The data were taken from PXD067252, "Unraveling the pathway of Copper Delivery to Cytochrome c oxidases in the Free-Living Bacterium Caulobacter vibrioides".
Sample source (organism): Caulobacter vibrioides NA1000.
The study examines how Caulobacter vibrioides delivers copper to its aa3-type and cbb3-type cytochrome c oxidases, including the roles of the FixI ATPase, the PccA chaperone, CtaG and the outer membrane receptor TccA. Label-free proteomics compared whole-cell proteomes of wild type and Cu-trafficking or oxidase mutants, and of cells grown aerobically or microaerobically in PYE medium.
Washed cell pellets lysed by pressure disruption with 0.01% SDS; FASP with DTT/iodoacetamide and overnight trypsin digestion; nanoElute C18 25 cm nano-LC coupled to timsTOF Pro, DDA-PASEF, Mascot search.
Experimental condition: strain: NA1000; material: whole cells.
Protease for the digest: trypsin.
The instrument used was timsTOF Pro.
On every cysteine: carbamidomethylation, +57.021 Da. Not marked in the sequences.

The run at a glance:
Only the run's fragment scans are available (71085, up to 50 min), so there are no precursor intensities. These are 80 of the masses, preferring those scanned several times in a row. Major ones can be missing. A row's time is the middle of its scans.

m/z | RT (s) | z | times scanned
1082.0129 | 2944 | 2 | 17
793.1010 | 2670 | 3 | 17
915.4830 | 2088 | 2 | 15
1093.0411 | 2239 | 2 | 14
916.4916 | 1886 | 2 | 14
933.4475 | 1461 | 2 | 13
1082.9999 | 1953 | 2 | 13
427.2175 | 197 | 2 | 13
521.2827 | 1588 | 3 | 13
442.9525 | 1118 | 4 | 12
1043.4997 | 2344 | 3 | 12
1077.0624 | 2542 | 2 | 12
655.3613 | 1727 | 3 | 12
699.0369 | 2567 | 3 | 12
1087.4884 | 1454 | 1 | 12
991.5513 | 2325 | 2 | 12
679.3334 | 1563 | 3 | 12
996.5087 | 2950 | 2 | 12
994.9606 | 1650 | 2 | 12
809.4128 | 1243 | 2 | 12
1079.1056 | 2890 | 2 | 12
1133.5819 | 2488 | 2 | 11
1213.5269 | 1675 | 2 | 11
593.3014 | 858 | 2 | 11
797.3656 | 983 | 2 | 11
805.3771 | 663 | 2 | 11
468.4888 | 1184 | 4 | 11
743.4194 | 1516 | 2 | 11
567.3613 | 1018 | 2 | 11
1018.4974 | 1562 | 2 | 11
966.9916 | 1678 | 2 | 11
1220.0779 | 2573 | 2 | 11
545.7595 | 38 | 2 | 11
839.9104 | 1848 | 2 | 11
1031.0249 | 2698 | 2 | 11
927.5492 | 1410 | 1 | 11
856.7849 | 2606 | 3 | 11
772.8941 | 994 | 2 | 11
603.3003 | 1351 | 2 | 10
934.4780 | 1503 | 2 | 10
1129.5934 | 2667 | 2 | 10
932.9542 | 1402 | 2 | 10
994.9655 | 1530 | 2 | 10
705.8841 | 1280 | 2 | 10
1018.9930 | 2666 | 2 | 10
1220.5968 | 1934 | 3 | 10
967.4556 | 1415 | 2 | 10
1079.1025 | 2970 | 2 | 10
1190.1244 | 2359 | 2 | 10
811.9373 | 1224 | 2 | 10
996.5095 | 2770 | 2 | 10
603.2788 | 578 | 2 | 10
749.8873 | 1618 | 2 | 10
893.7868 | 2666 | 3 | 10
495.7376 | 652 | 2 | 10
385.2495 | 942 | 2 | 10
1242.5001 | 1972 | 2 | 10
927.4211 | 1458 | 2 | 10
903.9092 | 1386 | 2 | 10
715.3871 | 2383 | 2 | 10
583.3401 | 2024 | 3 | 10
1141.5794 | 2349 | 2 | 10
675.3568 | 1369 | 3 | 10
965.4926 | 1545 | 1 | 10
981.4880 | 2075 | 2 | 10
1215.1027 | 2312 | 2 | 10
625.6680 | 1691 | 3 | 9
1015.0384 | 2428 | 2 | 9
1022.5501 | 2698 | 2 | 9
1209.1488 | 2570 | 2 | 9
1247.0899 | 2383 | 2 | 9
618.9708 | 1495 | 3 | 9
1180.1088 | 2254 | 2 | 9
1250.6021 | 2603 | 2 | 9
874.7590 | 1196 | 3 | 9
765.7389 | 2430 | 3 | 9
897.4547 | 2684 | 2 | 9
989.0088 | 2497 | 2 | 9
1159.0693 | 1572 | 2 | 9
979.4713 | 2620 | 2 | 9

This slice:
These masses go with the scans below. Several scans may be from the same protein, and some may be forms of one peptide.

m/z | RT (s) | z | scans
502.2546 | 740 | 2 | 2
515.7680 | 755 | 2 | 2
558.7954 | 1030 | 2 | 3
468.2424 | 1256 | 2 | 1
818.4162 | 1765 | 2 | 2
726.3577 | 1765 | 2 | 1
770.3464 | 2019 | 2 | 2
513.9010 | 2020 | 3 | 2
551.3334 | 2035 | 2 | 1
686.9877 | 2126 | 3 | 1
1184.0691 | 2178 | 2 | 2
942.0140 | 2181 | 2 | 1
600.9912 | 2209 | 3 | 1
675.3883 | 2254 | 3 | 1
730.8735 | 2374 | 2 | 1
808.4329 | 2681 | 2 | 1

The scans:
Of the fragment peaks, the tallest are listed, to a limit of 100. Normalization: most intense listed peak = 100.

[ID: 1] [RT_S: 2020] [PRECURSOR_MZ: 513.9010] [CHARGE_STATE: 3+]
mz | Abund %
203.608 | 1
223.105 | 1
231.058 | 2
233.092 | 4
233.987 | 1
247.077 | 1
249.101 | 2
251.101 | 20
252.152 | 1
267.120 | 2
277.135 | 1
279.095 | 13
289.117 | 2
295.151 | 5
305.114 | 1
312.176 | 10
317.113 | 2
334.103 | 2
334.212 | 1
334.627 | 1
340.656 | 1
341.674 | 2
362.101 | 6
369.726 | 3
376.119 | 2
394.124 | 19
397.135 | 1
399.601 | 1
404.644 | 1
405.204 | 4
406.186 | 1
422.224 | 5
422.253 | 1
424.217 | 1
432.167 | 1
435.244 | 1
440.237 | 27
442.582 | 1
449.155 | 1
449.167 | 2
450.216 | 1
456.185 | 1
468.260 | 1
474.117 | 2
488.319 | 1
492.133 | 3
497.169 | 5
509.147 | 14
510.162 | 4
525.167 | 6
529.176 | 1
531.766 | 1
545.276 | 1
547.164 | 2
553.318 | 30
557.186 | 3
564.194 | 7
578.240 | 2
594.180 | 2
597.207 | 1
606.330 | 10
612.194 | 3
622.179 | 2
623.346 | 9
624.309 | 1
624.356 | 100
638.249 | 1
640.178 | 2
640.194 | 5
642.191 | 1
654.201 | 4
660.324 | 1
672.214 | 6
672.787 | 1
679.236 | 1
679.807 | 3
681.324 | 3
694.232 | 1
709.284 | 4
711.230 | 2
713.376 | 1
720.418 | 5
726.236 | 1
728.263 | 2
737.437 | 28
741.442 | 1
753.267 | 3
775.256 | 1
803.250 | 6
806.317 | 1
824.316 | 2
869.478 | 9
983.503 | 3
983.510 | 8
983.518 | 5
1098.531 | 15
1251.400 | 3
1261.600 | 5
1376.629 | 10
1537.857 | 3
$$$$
Putative peptide: YDYDDMIALQHR
Confidence in the match: near certain
From: Homoserine O-acetyltransferase (CCNA_03309, A0A0H3CCS8)
Matched peaks: [(624.36, "y5"), (553.32, "y4"), (737.44, "y6"), (440.24, "y3"), (251.10, "a2"), (394.12, "internal DYD"), (1098.53, "y9"), (509.15, "internal DYDD"), (279.10, "b2"), (312.18, "y2"), (1376.63, "y11"), (983.51, "y8"), (672.21, "b5"), (803.25, "b6"), (362.10, "internal DDM"), (525.17, "internal YDDM"), (295.15, "y2-17"), (1261.60, "y10"), (422.22, "y3-18"), (720.42, "y6-17"), (654.20, "b5-18"), (557.19, "b4"), (679.81, "y11-18^2+"), (775.26, "a6")]

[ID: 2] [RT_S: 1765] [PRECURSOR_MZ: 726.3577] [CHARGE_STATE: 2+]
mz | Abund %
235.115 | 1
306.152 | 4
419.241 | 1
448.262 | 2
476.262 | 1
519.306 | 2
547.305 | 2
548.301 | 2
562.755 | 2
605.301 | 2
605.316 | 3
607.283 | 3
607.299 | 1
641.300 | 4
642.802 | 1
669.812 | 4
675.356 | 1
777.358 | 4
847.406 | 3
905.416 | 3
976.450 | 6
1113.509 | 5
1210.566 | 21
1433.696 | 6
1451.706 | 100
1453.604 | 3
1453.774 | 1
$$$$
Putative peptide: IGAPHAQGDGEMLR
Confidence in the match: near certain
From: histidine kinase (CCNA_01352, A0A0H3C728)
Matched peaks: [(1451.71, "precursor"), (1210.57, "y11"), (976.45, "y9"), (1113.51, "y10"), (777.36, "y7"), (641.30, "y12^2+"), (669.81, "y13^2+"), (847.41, "b9"), (905.42, "y8"), (448.26, "a5"), (547.31, "b6"), (519.31, "a6"), (605.30, "y5"), (476.26, "b5"), (675.36, "b7"), (419.24, "y3")]

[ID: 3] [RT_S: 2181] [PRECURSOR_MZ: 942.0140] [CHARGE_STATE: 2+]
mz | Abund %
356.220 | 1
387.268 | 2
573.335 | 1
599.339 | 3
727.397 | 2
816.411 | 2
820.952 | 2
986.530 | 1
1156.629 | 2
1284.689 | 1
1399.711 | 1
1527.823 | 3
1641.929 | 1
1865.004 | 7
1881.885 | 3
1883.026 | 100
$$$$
Putative peptide: LEIKDQGIGINEADLVR
Confidence in the match: near certain
From: histidine kinase (CCNA_01352, A0A0H3C728)
Matched peaks: [(1883.03, "precursor"), (599.34, "b5"), (1527.82, "y14"), (387.27, "y3"), (1156.63, "y11"), (816.41, "y7"), (727.40, "b6"), (820.95, "y15^2+"), (986.53, "y9"), (1399.71, "y13"), (1284.69, "y12"), (573.34, "y5"), (356.22, "b3")]

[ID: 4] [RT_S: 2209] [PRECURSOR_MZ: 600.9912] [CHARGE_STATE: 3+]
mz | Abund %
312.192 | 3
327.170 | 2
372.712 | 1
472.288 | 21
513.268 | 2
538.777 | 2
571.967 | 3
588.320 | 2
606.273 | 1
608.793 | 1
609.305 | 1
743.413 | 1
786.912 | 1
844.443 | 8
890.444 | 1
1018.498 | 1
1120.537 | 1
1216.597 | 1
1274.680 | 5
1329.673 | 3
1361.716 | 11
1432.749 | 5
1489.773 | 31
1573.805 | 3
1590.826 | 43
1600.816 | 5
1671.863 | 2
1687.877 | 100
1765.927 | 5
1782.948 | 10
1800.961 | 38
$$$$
Putative peptide: LPTGASVVAFDRDPTVR
Confidence in the match: near certain
From: Ribosomal RNA small subunit methyltransferase H (rsmH, B8H0A2)
Matched peaks: [(1687.88, "y16"), (1590.83, "y15"), (1800.96, "precursor"), (1489.77, "y14"), (472.29, "y4"), (1361.72, "y12"), (844.44, "y16^2+"), (1432.75, "y13"), (1274.68, "y11"), (312.19, "b3"), (1329.67, "b13"), (1573.81, "y15-17"), (538.78, "y9^2+"), (513.27, "internal PTGASV"), (786.91, "y15-18^2+"), (743.41, "y6")]

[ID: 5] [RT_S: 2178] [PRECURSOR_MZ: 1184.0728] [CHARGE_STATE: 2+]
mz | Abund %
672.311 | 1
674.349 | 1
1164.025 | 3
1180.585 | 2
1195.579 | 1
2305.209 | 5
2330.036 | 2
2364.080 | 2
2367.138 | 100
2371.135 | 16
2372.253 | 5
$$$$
Putative peptide: YSHPGGTVEIVAGVPDDAPGSWR
Confidence in the match: toss-up
From: histidine kinase (CCNA_01352, A0A0H3C728), if the peptide is right
Matched peaks: [(2367.14, "precursor")]

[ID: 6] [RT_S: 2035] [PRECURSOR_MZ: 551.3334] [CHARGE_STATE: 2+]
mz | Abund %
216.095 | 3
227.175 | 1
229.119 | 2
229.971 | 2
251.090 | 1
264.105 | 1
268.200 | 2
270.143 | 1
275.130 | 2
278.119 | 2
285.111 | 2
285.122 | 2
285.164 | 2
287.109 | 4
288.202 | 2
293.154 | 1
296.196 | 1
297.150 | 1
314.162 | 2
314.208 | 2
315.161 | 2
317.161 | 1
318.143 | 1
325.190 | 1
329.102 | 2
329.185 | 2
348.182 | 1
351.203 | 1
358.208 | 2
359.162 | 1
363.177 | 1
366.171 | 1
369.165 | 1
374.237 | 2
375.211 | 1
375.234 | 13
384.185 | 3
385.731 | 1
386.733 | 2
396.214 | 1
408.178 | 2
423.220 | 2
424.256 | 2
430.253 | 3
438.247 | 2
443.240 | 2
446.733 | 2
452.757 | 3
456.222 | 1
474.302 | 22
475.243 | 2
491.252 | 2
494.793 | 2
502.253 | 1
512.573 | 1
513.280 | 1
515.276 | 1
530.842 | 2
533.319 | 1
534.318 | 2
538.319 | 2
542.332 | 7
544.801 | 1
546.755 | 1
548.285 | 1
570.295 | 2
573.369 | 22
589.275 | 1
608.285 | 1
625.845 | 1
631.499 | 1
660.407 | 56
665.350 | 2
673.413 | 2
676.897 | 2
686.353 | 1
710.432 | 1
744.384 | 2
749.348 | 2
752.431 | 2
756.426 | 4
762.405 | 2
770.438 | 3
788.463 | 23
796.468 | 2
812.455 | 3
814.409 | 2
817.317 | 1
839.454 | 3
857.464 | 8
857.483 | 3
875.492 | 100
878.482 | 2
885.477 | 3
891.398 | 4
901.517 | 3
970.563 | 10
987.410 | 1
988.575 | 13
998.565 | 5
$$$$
Putative peptide: LLSQSVVSLR
Confidence in the match: near certain
From: histidine kinase (CCNA_01352, A0A0H3C728)
Matched peaks: [(875.49, "y8"), (660.41, "y6"), (788.46, "y7"), (573.37, "y5"), (474.30, "y4"), (988.58, "y9"), (375.23, "y3"), (970.56, "y9-18"), (542.33, "precursor-18^2+"), (857.48, "y8-18"), (216.10, "internal SQ"), (314.21, "b3"), (438.25, "y8^2+"), (288.20, "y2"), (424.26, "b4-18"), (494.79, "y9^2+"), (358.21, "y3-17"), (385.73, "y7-18^2+"), (296.20, "b3-18"), (227.18, "b2")]

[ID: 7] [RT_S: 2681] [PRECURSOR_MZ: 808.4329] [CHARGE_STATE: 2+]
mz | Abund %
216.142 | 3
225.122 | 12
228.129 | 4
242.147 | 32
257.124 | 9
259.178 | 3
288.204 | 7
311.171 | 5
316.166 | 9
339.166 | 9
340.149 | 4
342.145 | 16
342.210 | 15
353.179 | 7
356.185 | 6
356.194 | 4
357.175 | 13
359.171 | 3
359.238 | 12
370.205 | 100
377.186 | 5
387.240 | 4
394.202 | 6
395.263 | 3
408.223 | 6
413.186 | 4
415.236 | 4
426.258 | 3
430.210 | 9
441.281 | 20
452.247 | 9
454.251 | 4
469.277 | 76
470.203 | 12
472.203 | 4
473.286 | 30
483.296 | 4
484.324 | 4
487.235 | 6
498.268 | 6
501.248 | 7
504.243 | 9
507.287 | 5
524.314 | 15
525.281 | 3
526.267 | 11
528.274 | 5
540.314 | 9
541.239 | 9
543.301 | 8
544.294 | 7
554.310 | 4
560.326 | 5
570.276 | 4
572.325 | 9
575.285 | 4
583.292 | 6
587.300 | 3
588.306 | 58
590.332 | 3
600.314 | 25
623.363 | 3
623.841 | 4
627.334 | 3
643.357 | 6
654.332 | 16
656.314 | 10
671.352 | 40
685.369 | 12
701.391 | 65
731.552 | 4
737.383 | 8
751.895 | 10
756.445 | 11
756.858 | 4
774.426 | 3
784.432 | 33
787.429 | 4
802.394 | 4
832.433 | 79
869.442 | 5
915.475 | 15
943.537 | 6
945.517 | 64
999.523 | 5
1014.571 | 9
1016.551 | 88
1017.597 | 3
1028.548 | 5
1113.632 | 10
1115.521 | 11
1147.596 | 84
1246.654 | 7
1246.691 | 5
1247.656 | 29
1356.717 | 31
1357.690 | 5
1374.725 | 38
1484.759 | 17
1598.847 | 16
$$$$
Putative peptide: LQQVMALMLDNAIR
Confidence in the match: near certain
From: histidine kinase (CCNA_01352, A0A0H3C728)
Matched peaks: [(370.21, "b3"), (1016.55, "y9"), (1147.60, "y10"), (832.43, "y7"), (469.28, "b4"), (701.39, "y6"), (945.52, "y8"), (588.31, "y5"), (671.35, "b6"), (1374.73, "y12"), (784.43, "b7"), (242.15, "b2"), (1356.72, "y12-18"), (473.29, "y4"), (600.31, "b5"), (441.28, "a4"), (1484.76, "y13-18"), (654.33, "b6-17"), (342.21, "a3"), (915.48, "b8"), (225.12, "b2-17"), (359.24, "y3"), (756.45, "a7"), (751.90, "y13^2+"), (452.25, "b4-17"), (430.21, "internal QVMA"), (316.17, "internal MAL"), (257.12, "internal QQ"), (572.33, "a5"), (353.18, "b3-17"), (288.20, "y2"), (1246.65, "y11"), (487.24, "internal QQVM"), (583.29, "b5-17"), (643.36, "a6"), (1028.55, "b9"), (1357.69, "y12-17"), (999.52, "y9-17"), (356.19, "internal QQV"), (623.84, "y11^2+"), (415.24, "internal VMAL"), (359.17, "internal QVM")]

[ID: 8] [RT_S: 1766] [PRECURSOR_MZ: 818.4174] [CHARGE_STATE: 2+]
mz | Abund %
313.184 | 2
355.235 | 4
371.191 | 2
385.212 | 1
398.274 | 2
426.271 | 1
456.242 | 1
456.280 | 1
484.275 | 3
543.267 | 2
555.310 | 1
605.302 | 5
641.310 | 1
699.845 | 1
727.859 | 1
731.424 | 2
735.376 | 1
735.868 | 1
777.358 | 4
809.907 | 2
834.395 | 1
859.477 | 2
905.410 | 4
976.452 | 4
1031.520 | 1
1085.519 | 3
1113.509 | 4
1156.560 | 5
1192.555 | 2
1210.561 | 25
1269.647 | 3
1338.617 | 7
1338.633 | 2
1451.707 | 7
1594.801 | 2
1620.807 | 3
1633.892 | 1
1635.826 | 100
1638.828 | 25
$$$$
Compared with scan 2, this peptide measures about 184.12 Da heavier. The peaks in common include that scan's y5, y7, y8, y9, y10, y11 and y12^2+. Moved by the same mass: that scan's b6 to 731.42 (b8 here), b7 to 859.48 (b9 here), b9 to 1031.52 (b11 here).
Putative peptide: ALIGAPHAQGDGEMLR
Confidence in the match: near certain
From: histidine kinase (CCNA_01352, A0A0H3C728)
Matched peaks: [(1635.83, "precursor"), (1210.56, "y11"), (1338.62, "y13"), (1451.71, "y14"), (605.30, "y5"), (976.45, "y9"), (355.24, "b4"), (777.36, "y7"), (1113.51, "y10"), (905.41, "y8"), (809.91, "precursor-17^2+"), (731.42, "b8"), (1192.56, "y11-18"), (859.48, "b9"), (398.27, "a5"), (426.27, "b5"), (641.31, "y12^2+"), (1031.52, "b11")]

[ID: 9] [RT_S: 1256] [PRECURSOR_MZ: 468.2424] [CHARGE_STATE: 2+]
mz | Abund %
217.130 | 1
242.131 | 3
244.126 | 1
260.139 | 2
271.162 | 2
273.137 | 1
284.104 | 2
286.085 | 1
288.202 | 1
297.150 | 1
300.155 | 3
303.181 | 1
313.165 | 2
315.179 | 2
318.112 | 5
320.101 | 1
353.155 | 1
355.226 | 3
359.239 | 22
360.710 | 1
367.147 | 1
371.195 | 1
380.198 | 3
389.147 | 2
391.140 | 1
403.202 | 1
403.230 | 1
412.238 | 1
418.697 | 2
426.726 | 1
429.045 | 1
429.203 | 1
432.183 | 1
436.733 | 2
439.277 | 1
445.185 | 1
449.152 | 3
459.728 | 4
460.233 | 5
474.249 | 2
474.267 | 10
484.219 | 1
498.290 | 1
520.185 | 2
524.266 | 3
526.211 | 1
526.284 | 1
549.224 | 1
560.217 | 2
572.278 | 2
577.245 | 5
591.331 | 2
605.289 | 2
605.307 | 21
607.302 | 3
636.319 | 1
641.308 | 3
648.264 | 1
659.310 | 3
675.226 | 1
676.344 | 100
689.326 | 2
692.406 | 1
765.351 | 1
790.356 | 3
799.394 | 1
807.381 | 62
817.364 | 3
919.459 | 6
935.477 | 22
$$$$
Putative peptide: KMAMDAIR
Confidence in the match: near certain
From: Homoserine O-acetyltransferase (CCNA_03309, A0A0H3CCS8)
Matched peaks: [(676.34, "y6"), (807.38, "y7"), (359.24, "y3"), (935.48, "precursor"), (605.31, "y5"), (474.27, "y4"), (577.25, "b5"), (318.11, "internal AMD"), (459.73, "precursor-17^2+"), (449.15, "internal MAMD"), (790.36, "y7-17"), (242.13, "b2-18"), (659.31, "y6-17"), (300.16, "internal DAI"), (389.15, "internal AMDA"), (560.22, "b5-17"), (313.17, "b3-18"), (260.14, "b2"), (288.20, "y2"), (303.18, "a3")]

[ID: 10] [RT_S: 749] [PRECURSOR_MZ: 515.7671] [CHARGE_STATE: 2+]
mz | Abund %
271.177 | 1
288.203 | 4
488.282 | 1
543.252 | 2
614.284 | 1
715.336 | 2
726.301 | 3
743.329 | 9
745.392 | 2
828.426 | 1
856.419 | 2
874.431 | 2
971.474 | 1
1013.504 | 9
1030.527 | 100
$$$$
Putative peptide: REQEAELR
Confidence in the match: near certain
From: histidine kinase (CCNA_01352, A0A0H3C728)
Matched peaks: [(1030.53, "precursor"), (743.33, "b6"), (288.20, "y2"), (726.30, "b6-17"), (543.25, "b4"), (856.42, "b7"), (874.43, "y7"), (715.34, "a6"), (745.39, "y6"), (488.28, "y4"), (614.28, "b5"), (828.43, "a7"), (271.18, "y2-17")]

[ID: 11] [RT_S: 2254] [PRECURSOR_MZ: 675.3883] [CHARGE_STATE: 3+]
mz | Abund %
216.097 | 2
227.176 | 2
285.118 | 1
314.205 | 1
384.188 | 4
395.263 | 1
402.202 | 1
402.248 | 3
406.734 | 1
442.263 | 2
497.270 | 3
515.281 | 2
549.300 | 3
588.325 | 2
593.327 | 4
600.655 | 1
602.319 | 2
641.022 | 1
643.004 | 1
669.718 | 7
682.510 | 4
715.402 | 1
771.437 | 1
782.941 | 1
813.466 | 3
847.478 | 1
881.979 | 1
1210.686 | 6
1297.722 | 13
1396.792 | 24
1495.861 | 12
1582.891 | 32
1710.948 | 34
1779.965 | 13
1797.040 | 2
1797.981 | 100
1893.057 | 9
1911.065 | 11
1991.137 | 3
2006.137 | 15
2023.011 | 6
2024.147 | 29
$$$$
Relative to scan 6, the neutral mass is about 922.49 Da heavier. Recurring here: that scan's b2 and b3. Shifted by that mass: that scan's y2 to 1210.69 (y10 here), y3 to 1297.72 (y11 here), y4 to 1396.79 (y12 here), y5 to 1495.86 (y13 here), y6 to 1582.89 (y14 here).
Putative peptide: LLSQSVVSLREPIAEINR
Confidence in the match: near certain
From: histidine kinase (CCNA_01352, A0A0H3C728)
Matched peaks: [(1797.98, "y16"), (1710.95, "y15"), (1582.89, "y14"), (2024.15, "precursor"), (1396.79, "y12"), (1779.97, "y16-18"), (1297.72, "y11"), (1495.86, "y13"), (1911.07, "y17"), (1893.06, "y17-18"), (669.72, "precursor-17^3+"), (1210.69, "y10"), (549.30, "y9^2+"), (402.25, "y3"), (442.26, "b4"), (602.32, "y5"), (216.10, "internal SQ"), (227.18, "b2"), (715.40, "y6"), (314.21, "b3"), (782.94, "y14-18^2+"), (406.73, "y7^2+"), (847.48, "y15-17^2+")]

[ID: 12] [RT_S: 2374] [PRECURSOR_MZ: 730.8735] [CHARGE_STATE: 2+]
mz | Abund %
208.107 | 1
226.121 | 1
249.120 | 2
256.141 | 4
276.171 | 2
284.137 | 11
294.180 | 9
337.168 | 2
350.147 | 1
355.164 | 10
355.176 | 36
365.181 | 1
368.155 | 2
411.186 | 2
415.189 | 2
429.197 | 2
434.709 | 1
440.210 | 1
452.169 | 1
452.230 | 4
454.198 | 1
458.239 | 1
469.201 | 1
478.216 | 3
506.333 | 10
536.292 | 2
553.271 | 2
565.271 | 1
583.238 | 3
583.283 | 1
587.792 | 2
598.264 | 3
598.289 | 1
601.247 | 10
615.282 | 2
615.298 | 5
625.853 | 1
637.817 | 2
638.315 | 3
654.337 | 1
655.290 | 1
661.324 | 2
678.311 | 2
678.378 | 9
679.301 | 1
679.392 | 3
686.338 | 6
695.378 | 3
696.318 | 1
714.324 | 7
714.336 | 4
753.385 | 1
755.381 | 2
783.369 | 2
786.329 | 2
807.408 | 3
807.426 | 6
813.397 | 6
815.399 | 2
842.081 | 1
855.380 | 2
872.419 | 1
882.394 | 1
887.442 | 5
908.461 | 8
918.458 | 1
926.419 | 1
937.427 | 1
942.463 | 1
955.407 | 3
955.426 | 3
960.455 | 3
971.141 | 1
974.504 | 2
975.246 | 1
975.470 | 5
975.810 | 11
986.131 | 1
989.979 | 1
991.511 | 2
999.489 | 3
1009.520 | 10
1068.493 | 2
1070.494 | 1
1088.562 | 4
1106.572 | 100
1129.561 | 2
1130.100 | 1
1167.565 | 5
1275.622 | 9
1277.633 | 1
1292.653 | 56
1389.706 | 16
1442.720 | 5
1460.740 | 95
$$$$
Putative peptide: APWPTTEGDLVFK
Confidence in the match: near certain
From: Homoserine O-acetyltransferase (CCNA_03309, A0A0H3CCS8)
Matched peaks: [(1106.57, "y10"), (1460.74, "precursor"), (1292.65, "y11"), (355.18, "b3"), (1389.71, "y12"), (284.14, "internal PW"), (1009.52, "y9"), (601.25, "internal PTTEGD"), (506.33, "y4"), (678.38, "y6"), (1275.62, "y11-17"), (294.18, "y2"), (908.46, "y8"), (807.43, "y7"), (686.34, "y12-18^2+"), (1167.57, "b11"), (452.23, "b4"), (1088.56, "y10-18"), (638.32, "y11-17^2+"), (955.41, "b9"), (637.82, "y11-18^2+"), (429.20, "internal PTTE"), (783.37, "b7"), (276.17, "y2-18"), (337.17, "b3-18"), (1068.49, "b10"), (991.51, "y9-18"), (553.27, "b5"), (583.28, "internal PWPTT")]

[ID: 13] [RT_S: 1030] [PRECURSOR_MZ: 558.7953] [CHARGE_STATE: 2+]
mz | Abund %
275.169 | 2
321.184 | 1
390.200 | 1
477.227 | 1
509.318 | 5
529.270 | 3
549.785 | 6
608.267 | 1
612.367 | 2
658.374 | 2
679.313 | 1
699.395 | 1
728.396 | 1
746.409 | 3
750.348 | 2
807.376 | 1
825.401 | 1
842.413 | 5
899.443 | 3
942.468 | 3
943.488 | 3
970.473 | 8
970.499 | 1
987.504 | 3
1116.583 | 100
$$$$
Putative peptide: RPLAAMSDGAK
Confidence in the match: near certain
From: histidine kinase (CCNA_01352, A0A0H3C728)
Matched peaks: [(1116.58, "precursor"), (970.47, "b10"), (549.79, "precursor-18^2+"), (842.41, "b8"), (509.32, "b5"), (899.44, "b9"), (942.47, "y10-18"), (750.35, "y8"), (275.17, "y3"), (825.40, "b8-17"), (679.31, "y7"), (390.20, "y4"), (608.27, "y6"), (477.23, "y5")]

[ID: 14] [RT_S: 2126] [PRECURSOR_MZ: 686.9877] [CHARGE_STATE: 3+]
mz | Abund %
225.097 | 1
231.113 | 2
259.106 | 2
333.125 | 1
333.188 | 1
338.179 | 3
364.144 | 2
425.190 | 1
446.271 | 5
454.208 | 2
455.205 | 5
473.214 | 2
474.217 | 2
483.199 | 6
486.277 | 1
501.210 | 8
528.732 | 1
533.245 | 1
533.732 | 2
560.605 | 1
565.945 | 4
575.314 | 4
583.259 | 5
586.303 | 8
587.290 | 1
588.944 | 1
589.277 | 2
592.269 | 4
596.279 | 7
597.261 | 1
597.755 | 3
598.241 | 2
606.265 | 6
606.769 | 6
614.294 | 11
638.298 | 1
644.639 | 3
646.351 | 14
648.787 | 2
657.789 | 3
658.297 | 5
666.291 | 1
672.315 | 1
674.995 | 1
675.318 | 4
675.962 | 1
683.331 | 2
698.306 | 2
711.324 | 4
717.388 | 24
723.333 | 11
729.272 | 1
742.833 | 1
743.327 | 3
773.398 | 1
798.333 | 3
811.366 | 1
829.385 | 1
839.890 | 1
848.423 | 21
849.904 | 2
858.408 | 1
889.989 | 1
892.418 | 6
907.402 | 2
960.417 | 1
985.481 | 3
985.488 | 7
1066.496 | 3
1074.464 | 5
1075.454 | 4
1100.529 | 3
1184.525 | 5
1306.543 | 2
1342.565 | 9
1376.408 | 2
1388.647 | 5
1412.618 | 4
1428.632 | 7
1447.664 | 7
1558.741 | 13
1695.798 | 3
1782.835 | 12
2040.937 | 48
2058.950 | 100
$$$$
Putative peptide: EFSHLGASMNHMAAELSAR
Confidence in the match: near certain
From: histidine kinase (CCNA_01352, A0A0H3C728)
Matched peaks: [(2058.95, "precursor"), (717.39, "y7"), (848.42, "y8"), (646.35, "y6"), (1558.74, "y15"), (1782.84, "y17"), (614.29, "b5"), (723.33, "y14^2+"), (1342.57, "b12"), (501.21, "b4"), (985.49, "y9"), (1428.63, "y14-17"), (596.28, "b5-18"), (606.77, "b11^2+ isotope"), (606.27, "b11^2+"), (483.20, "b4-18"), (1074.46, "b10"), (446.27, "y4"), (1388.65, "y13"), (575.31, "y5"), (338.18, "internal SHL"), (798.33, "b15-18^2+"), (597.76, "b11-17^2+"), (1695.80, "y16"), (259.11, "b2-18"), (698.31, "b13-18^2+"), (907.40, "b17^2+"), (473.21, "a4"), (333.19, "y3"), (839.89, "y16-17^2+"), (829.39, "b8"), (528.73, "b10-18^2+"), (597.26, "b11-18^2+"), (811.37, "b8-18"), (225.10, "internal SH"), (333.13, "internal SMN"), (960.42, "b9")]

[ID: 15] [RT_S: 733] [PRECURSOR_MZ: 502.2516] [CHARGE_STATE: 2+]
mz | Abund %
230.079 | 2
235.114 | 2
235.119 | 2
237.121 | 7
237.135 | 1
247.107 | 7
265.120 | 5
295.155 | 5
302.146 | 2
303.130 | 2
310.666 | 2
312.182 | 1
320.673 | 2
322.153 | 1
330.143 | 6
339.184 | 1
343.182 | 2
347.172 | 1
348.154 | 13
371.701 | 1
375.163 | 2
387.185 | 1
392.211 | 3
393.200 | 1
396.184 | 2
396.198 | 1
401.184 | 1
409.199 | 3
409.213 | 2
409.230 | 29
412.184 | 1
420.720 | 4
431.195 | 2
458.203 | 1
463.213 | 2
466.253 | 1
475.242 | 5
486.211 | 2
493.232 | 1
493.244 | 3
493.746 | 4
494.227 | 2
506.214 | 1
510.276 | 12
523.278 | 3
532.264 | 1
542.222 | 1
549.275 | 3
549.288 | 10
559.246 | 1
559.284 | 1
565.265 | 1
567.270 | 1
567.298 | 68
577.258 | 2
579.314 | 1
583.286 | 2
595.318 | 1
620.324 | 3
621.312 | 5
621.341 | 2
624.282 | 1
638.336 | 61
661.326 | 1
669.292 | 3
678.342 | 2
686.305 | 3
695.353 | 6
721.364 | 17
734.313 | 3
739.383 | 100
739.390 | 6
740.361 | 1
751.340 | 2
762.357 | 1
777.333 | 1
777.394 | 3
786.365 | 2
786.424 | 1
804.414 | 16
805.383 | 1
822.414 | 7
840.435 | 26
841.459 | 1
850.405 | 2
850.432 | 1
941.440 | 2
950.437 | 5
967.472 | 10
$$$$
Putative peptide: YTTAGTPHR
Confidence in the match: near certain
From: Homoserine O-acetyltransferase (CCNA_03309, A0A0H3CCS8)
Matched peaks: [(739.38, "y7"), (567.30, "y5"), (638.34, "y6"), (409.23, "y3"), (840.44, "y8"), (721.36, "y7-18"), (348.15, "b3-18"), (510.28, "y4"), (549.29, "y5-18"), (822.41, "y8-18"), (247.11, "b2-18"), (237.12, "a2"), (265.12, "b2"), (295.16, "y2-17"), (621.31, "y6-17"), (493.75, "precursor-17^2+"), (420.72, "y8^2+"), (392.21, "y3-17"), (620.32, "y6-18"), (493.24, "precursor-18^2+"), (577.26, "b6-18"), (494.23, "b5"), (235.12, "internal PH"), (310.67, "y6-18^2+"), (312.18, "y2")]

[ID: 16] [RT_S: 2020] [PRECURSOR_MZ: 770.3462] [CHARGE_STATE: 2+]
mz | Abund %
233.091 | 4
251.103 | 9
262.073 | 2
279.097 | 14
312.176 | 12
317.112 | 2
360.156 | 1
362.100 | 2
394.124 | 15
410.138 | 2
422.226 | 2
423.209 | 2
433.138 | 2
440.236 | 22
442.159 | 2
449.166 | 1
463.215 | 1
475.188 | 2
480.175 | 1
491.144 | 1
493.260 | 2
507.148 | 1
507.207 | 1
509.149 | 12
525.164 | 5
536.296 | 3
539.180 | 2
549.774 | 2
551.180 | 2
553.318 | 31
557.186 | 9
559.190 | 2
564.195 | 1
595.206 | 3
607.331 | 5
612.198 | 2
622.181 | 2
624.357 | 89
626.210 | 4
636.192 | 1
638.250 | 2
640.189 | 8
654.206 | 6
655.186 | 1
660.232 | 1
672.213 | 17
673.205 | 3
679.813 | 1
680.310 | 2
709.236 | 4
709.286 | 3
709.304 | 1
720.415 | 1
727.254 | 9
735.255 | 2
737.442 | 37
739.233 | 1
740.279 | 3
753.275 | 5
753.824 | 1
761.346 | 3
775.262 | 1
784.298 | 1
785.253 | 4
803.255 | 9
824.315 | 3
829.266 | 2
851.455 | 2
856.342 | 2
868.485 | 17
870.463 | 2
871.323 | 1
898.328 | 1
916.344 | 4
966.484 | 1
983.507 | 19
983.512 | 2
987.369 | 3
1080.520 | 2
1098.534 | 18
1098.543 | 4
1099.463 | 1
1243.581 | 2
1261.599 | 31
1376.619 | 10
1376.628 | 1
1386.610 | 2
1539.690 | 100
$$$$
The same neutral mass as scan 1, at another charge and at about the same time. The peaks in common include that scan's y3, y4, y5, y6, y8, y9, y10 and y11.
Putative peptide: YDYDDMIALQHR
Confidence in the match: near certain
From: Homoserine O-acetyltransferase (CCNA_03309, A0A0H3CCS8)
Matched peaks: [(1539.69, "precursor"), (624.36, "y5"), (737.44, "y6"), (553.32, "y4"), (1261.60, "y10"), (440.24, "y3"), (983.51, "y8"), (1098.53, "y9"), (868.49, "y7"), (672.21, "b5"), (394.12, "internal DYD"), (279.10, "b2"), (509.15, "internal DYDD"), (312.18, "y2"), (557.19, "b4"), (803.26, "b6"), (251.10, "a2"), (654.21, "b5-18"), (607.33, "y5-17"), (525.16, "internal YDDM"), (916.34, "b7"), (785.25, "b6-18"), (761.35, "precursor-18^2+"), (987.37, "b8"), (536.30, "y4-17"), (442.16, "b3"), (680.31, "y11-17^2+"), (851.46, "y7-17"), (422.23, "y3-18"), (423.21, "y3-17"), (362.10, "internal DDM"), (1243.58, "y10-18"), (475.19, "internal DDMI"), (549.77, "y9^2+"), (1080.52, "y9-18"), (539.18, "b4-18"), (966.48, "y8-17"), (898.33, "b7-18"), (775.26, "a6"), (360.16, "internal DMI"), (679.81, "y11-18^2+"), (720.42, "y6-17"), (1376.63, "y11")]

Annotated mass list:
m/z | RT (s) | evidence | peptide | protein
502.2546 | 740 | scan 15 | YTTAGTPHR | Homoserine O-acetyltransferase (A0A0H3CCS8)
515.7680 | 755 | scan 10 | REQEAELR | histidine kinase (A0A0H3C728)
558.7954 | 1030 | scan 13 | RPLAAMSDGAK | histidine kinase (A0A0H3C728)
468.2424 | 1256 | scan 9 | KMAMDAIR | Homoserine O-acetyltransferase (A0A0H3CCS8)
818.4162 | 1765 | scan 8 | ALIGAPHAQGDGEMLR | histidine kinase (A0A0H3C728)
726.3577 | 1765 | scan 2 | IGAPHAQGDGEMLR | histidine kinase (A0A0H3C728)
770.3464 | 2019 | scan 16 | YDYDDMIALQHR | Homoserine O-acetyltransferase (A0A0H3CCS8)
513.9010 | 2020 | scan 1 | YDYDDMIALQHR | Homoserine O-acetyltransferase (A0A0H3CCS8)
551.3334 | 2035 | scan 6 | LLSQSVVSLR | histidine kinase (A0A0H3C728)
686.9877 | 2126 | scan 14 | EFSHLGASMNHMAAELSAR | histidine kinase (A0A0H3C728)
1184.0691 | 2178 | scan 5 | YSHPGGTVEIVAGVPDDAPGSWR (uncertain) | histidine kinase (A0A0H3C728), if the peptide is right
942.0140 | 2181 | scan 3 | LEIKDQGIGINEADLVR | histidine kinase (A0A0H3C728)
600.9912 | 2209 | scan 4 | LPTGASVVAFDRDPTVR | rsmH
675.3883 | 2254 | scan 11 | LLSQSVVSLREPIAEINR | histidine kinase (A0A0H3C728)
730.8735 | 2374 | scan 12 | APWPTTEGDLVFK | Homoserine O-acetyltransferase (A0A0H3CCS8)
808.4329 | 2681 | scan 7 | LQQVMALMLDNAIR | histidine kinase (A0A0H3C728)

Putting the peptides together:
- Scans 1, 9, 12, 15 and 16: 4 peptides of Homoserine O-acetyltransferase (CCNA_03309, A0A0H3CCS8). These scans cover residues 26-38, 55-63, 134-145 and 202-209 of its 358 residues.
- Scans 2, 3, 6, 7, 8, 10, 11, 13 and 14: 9 peptides of histidine kinase (CCNA_01352, A0A0H3C728). These scans cover residues 72-87, 127-144, 227-237, 255-281, 425-438 and 462-478 of its 543 residues. Scan 5 may belong here too.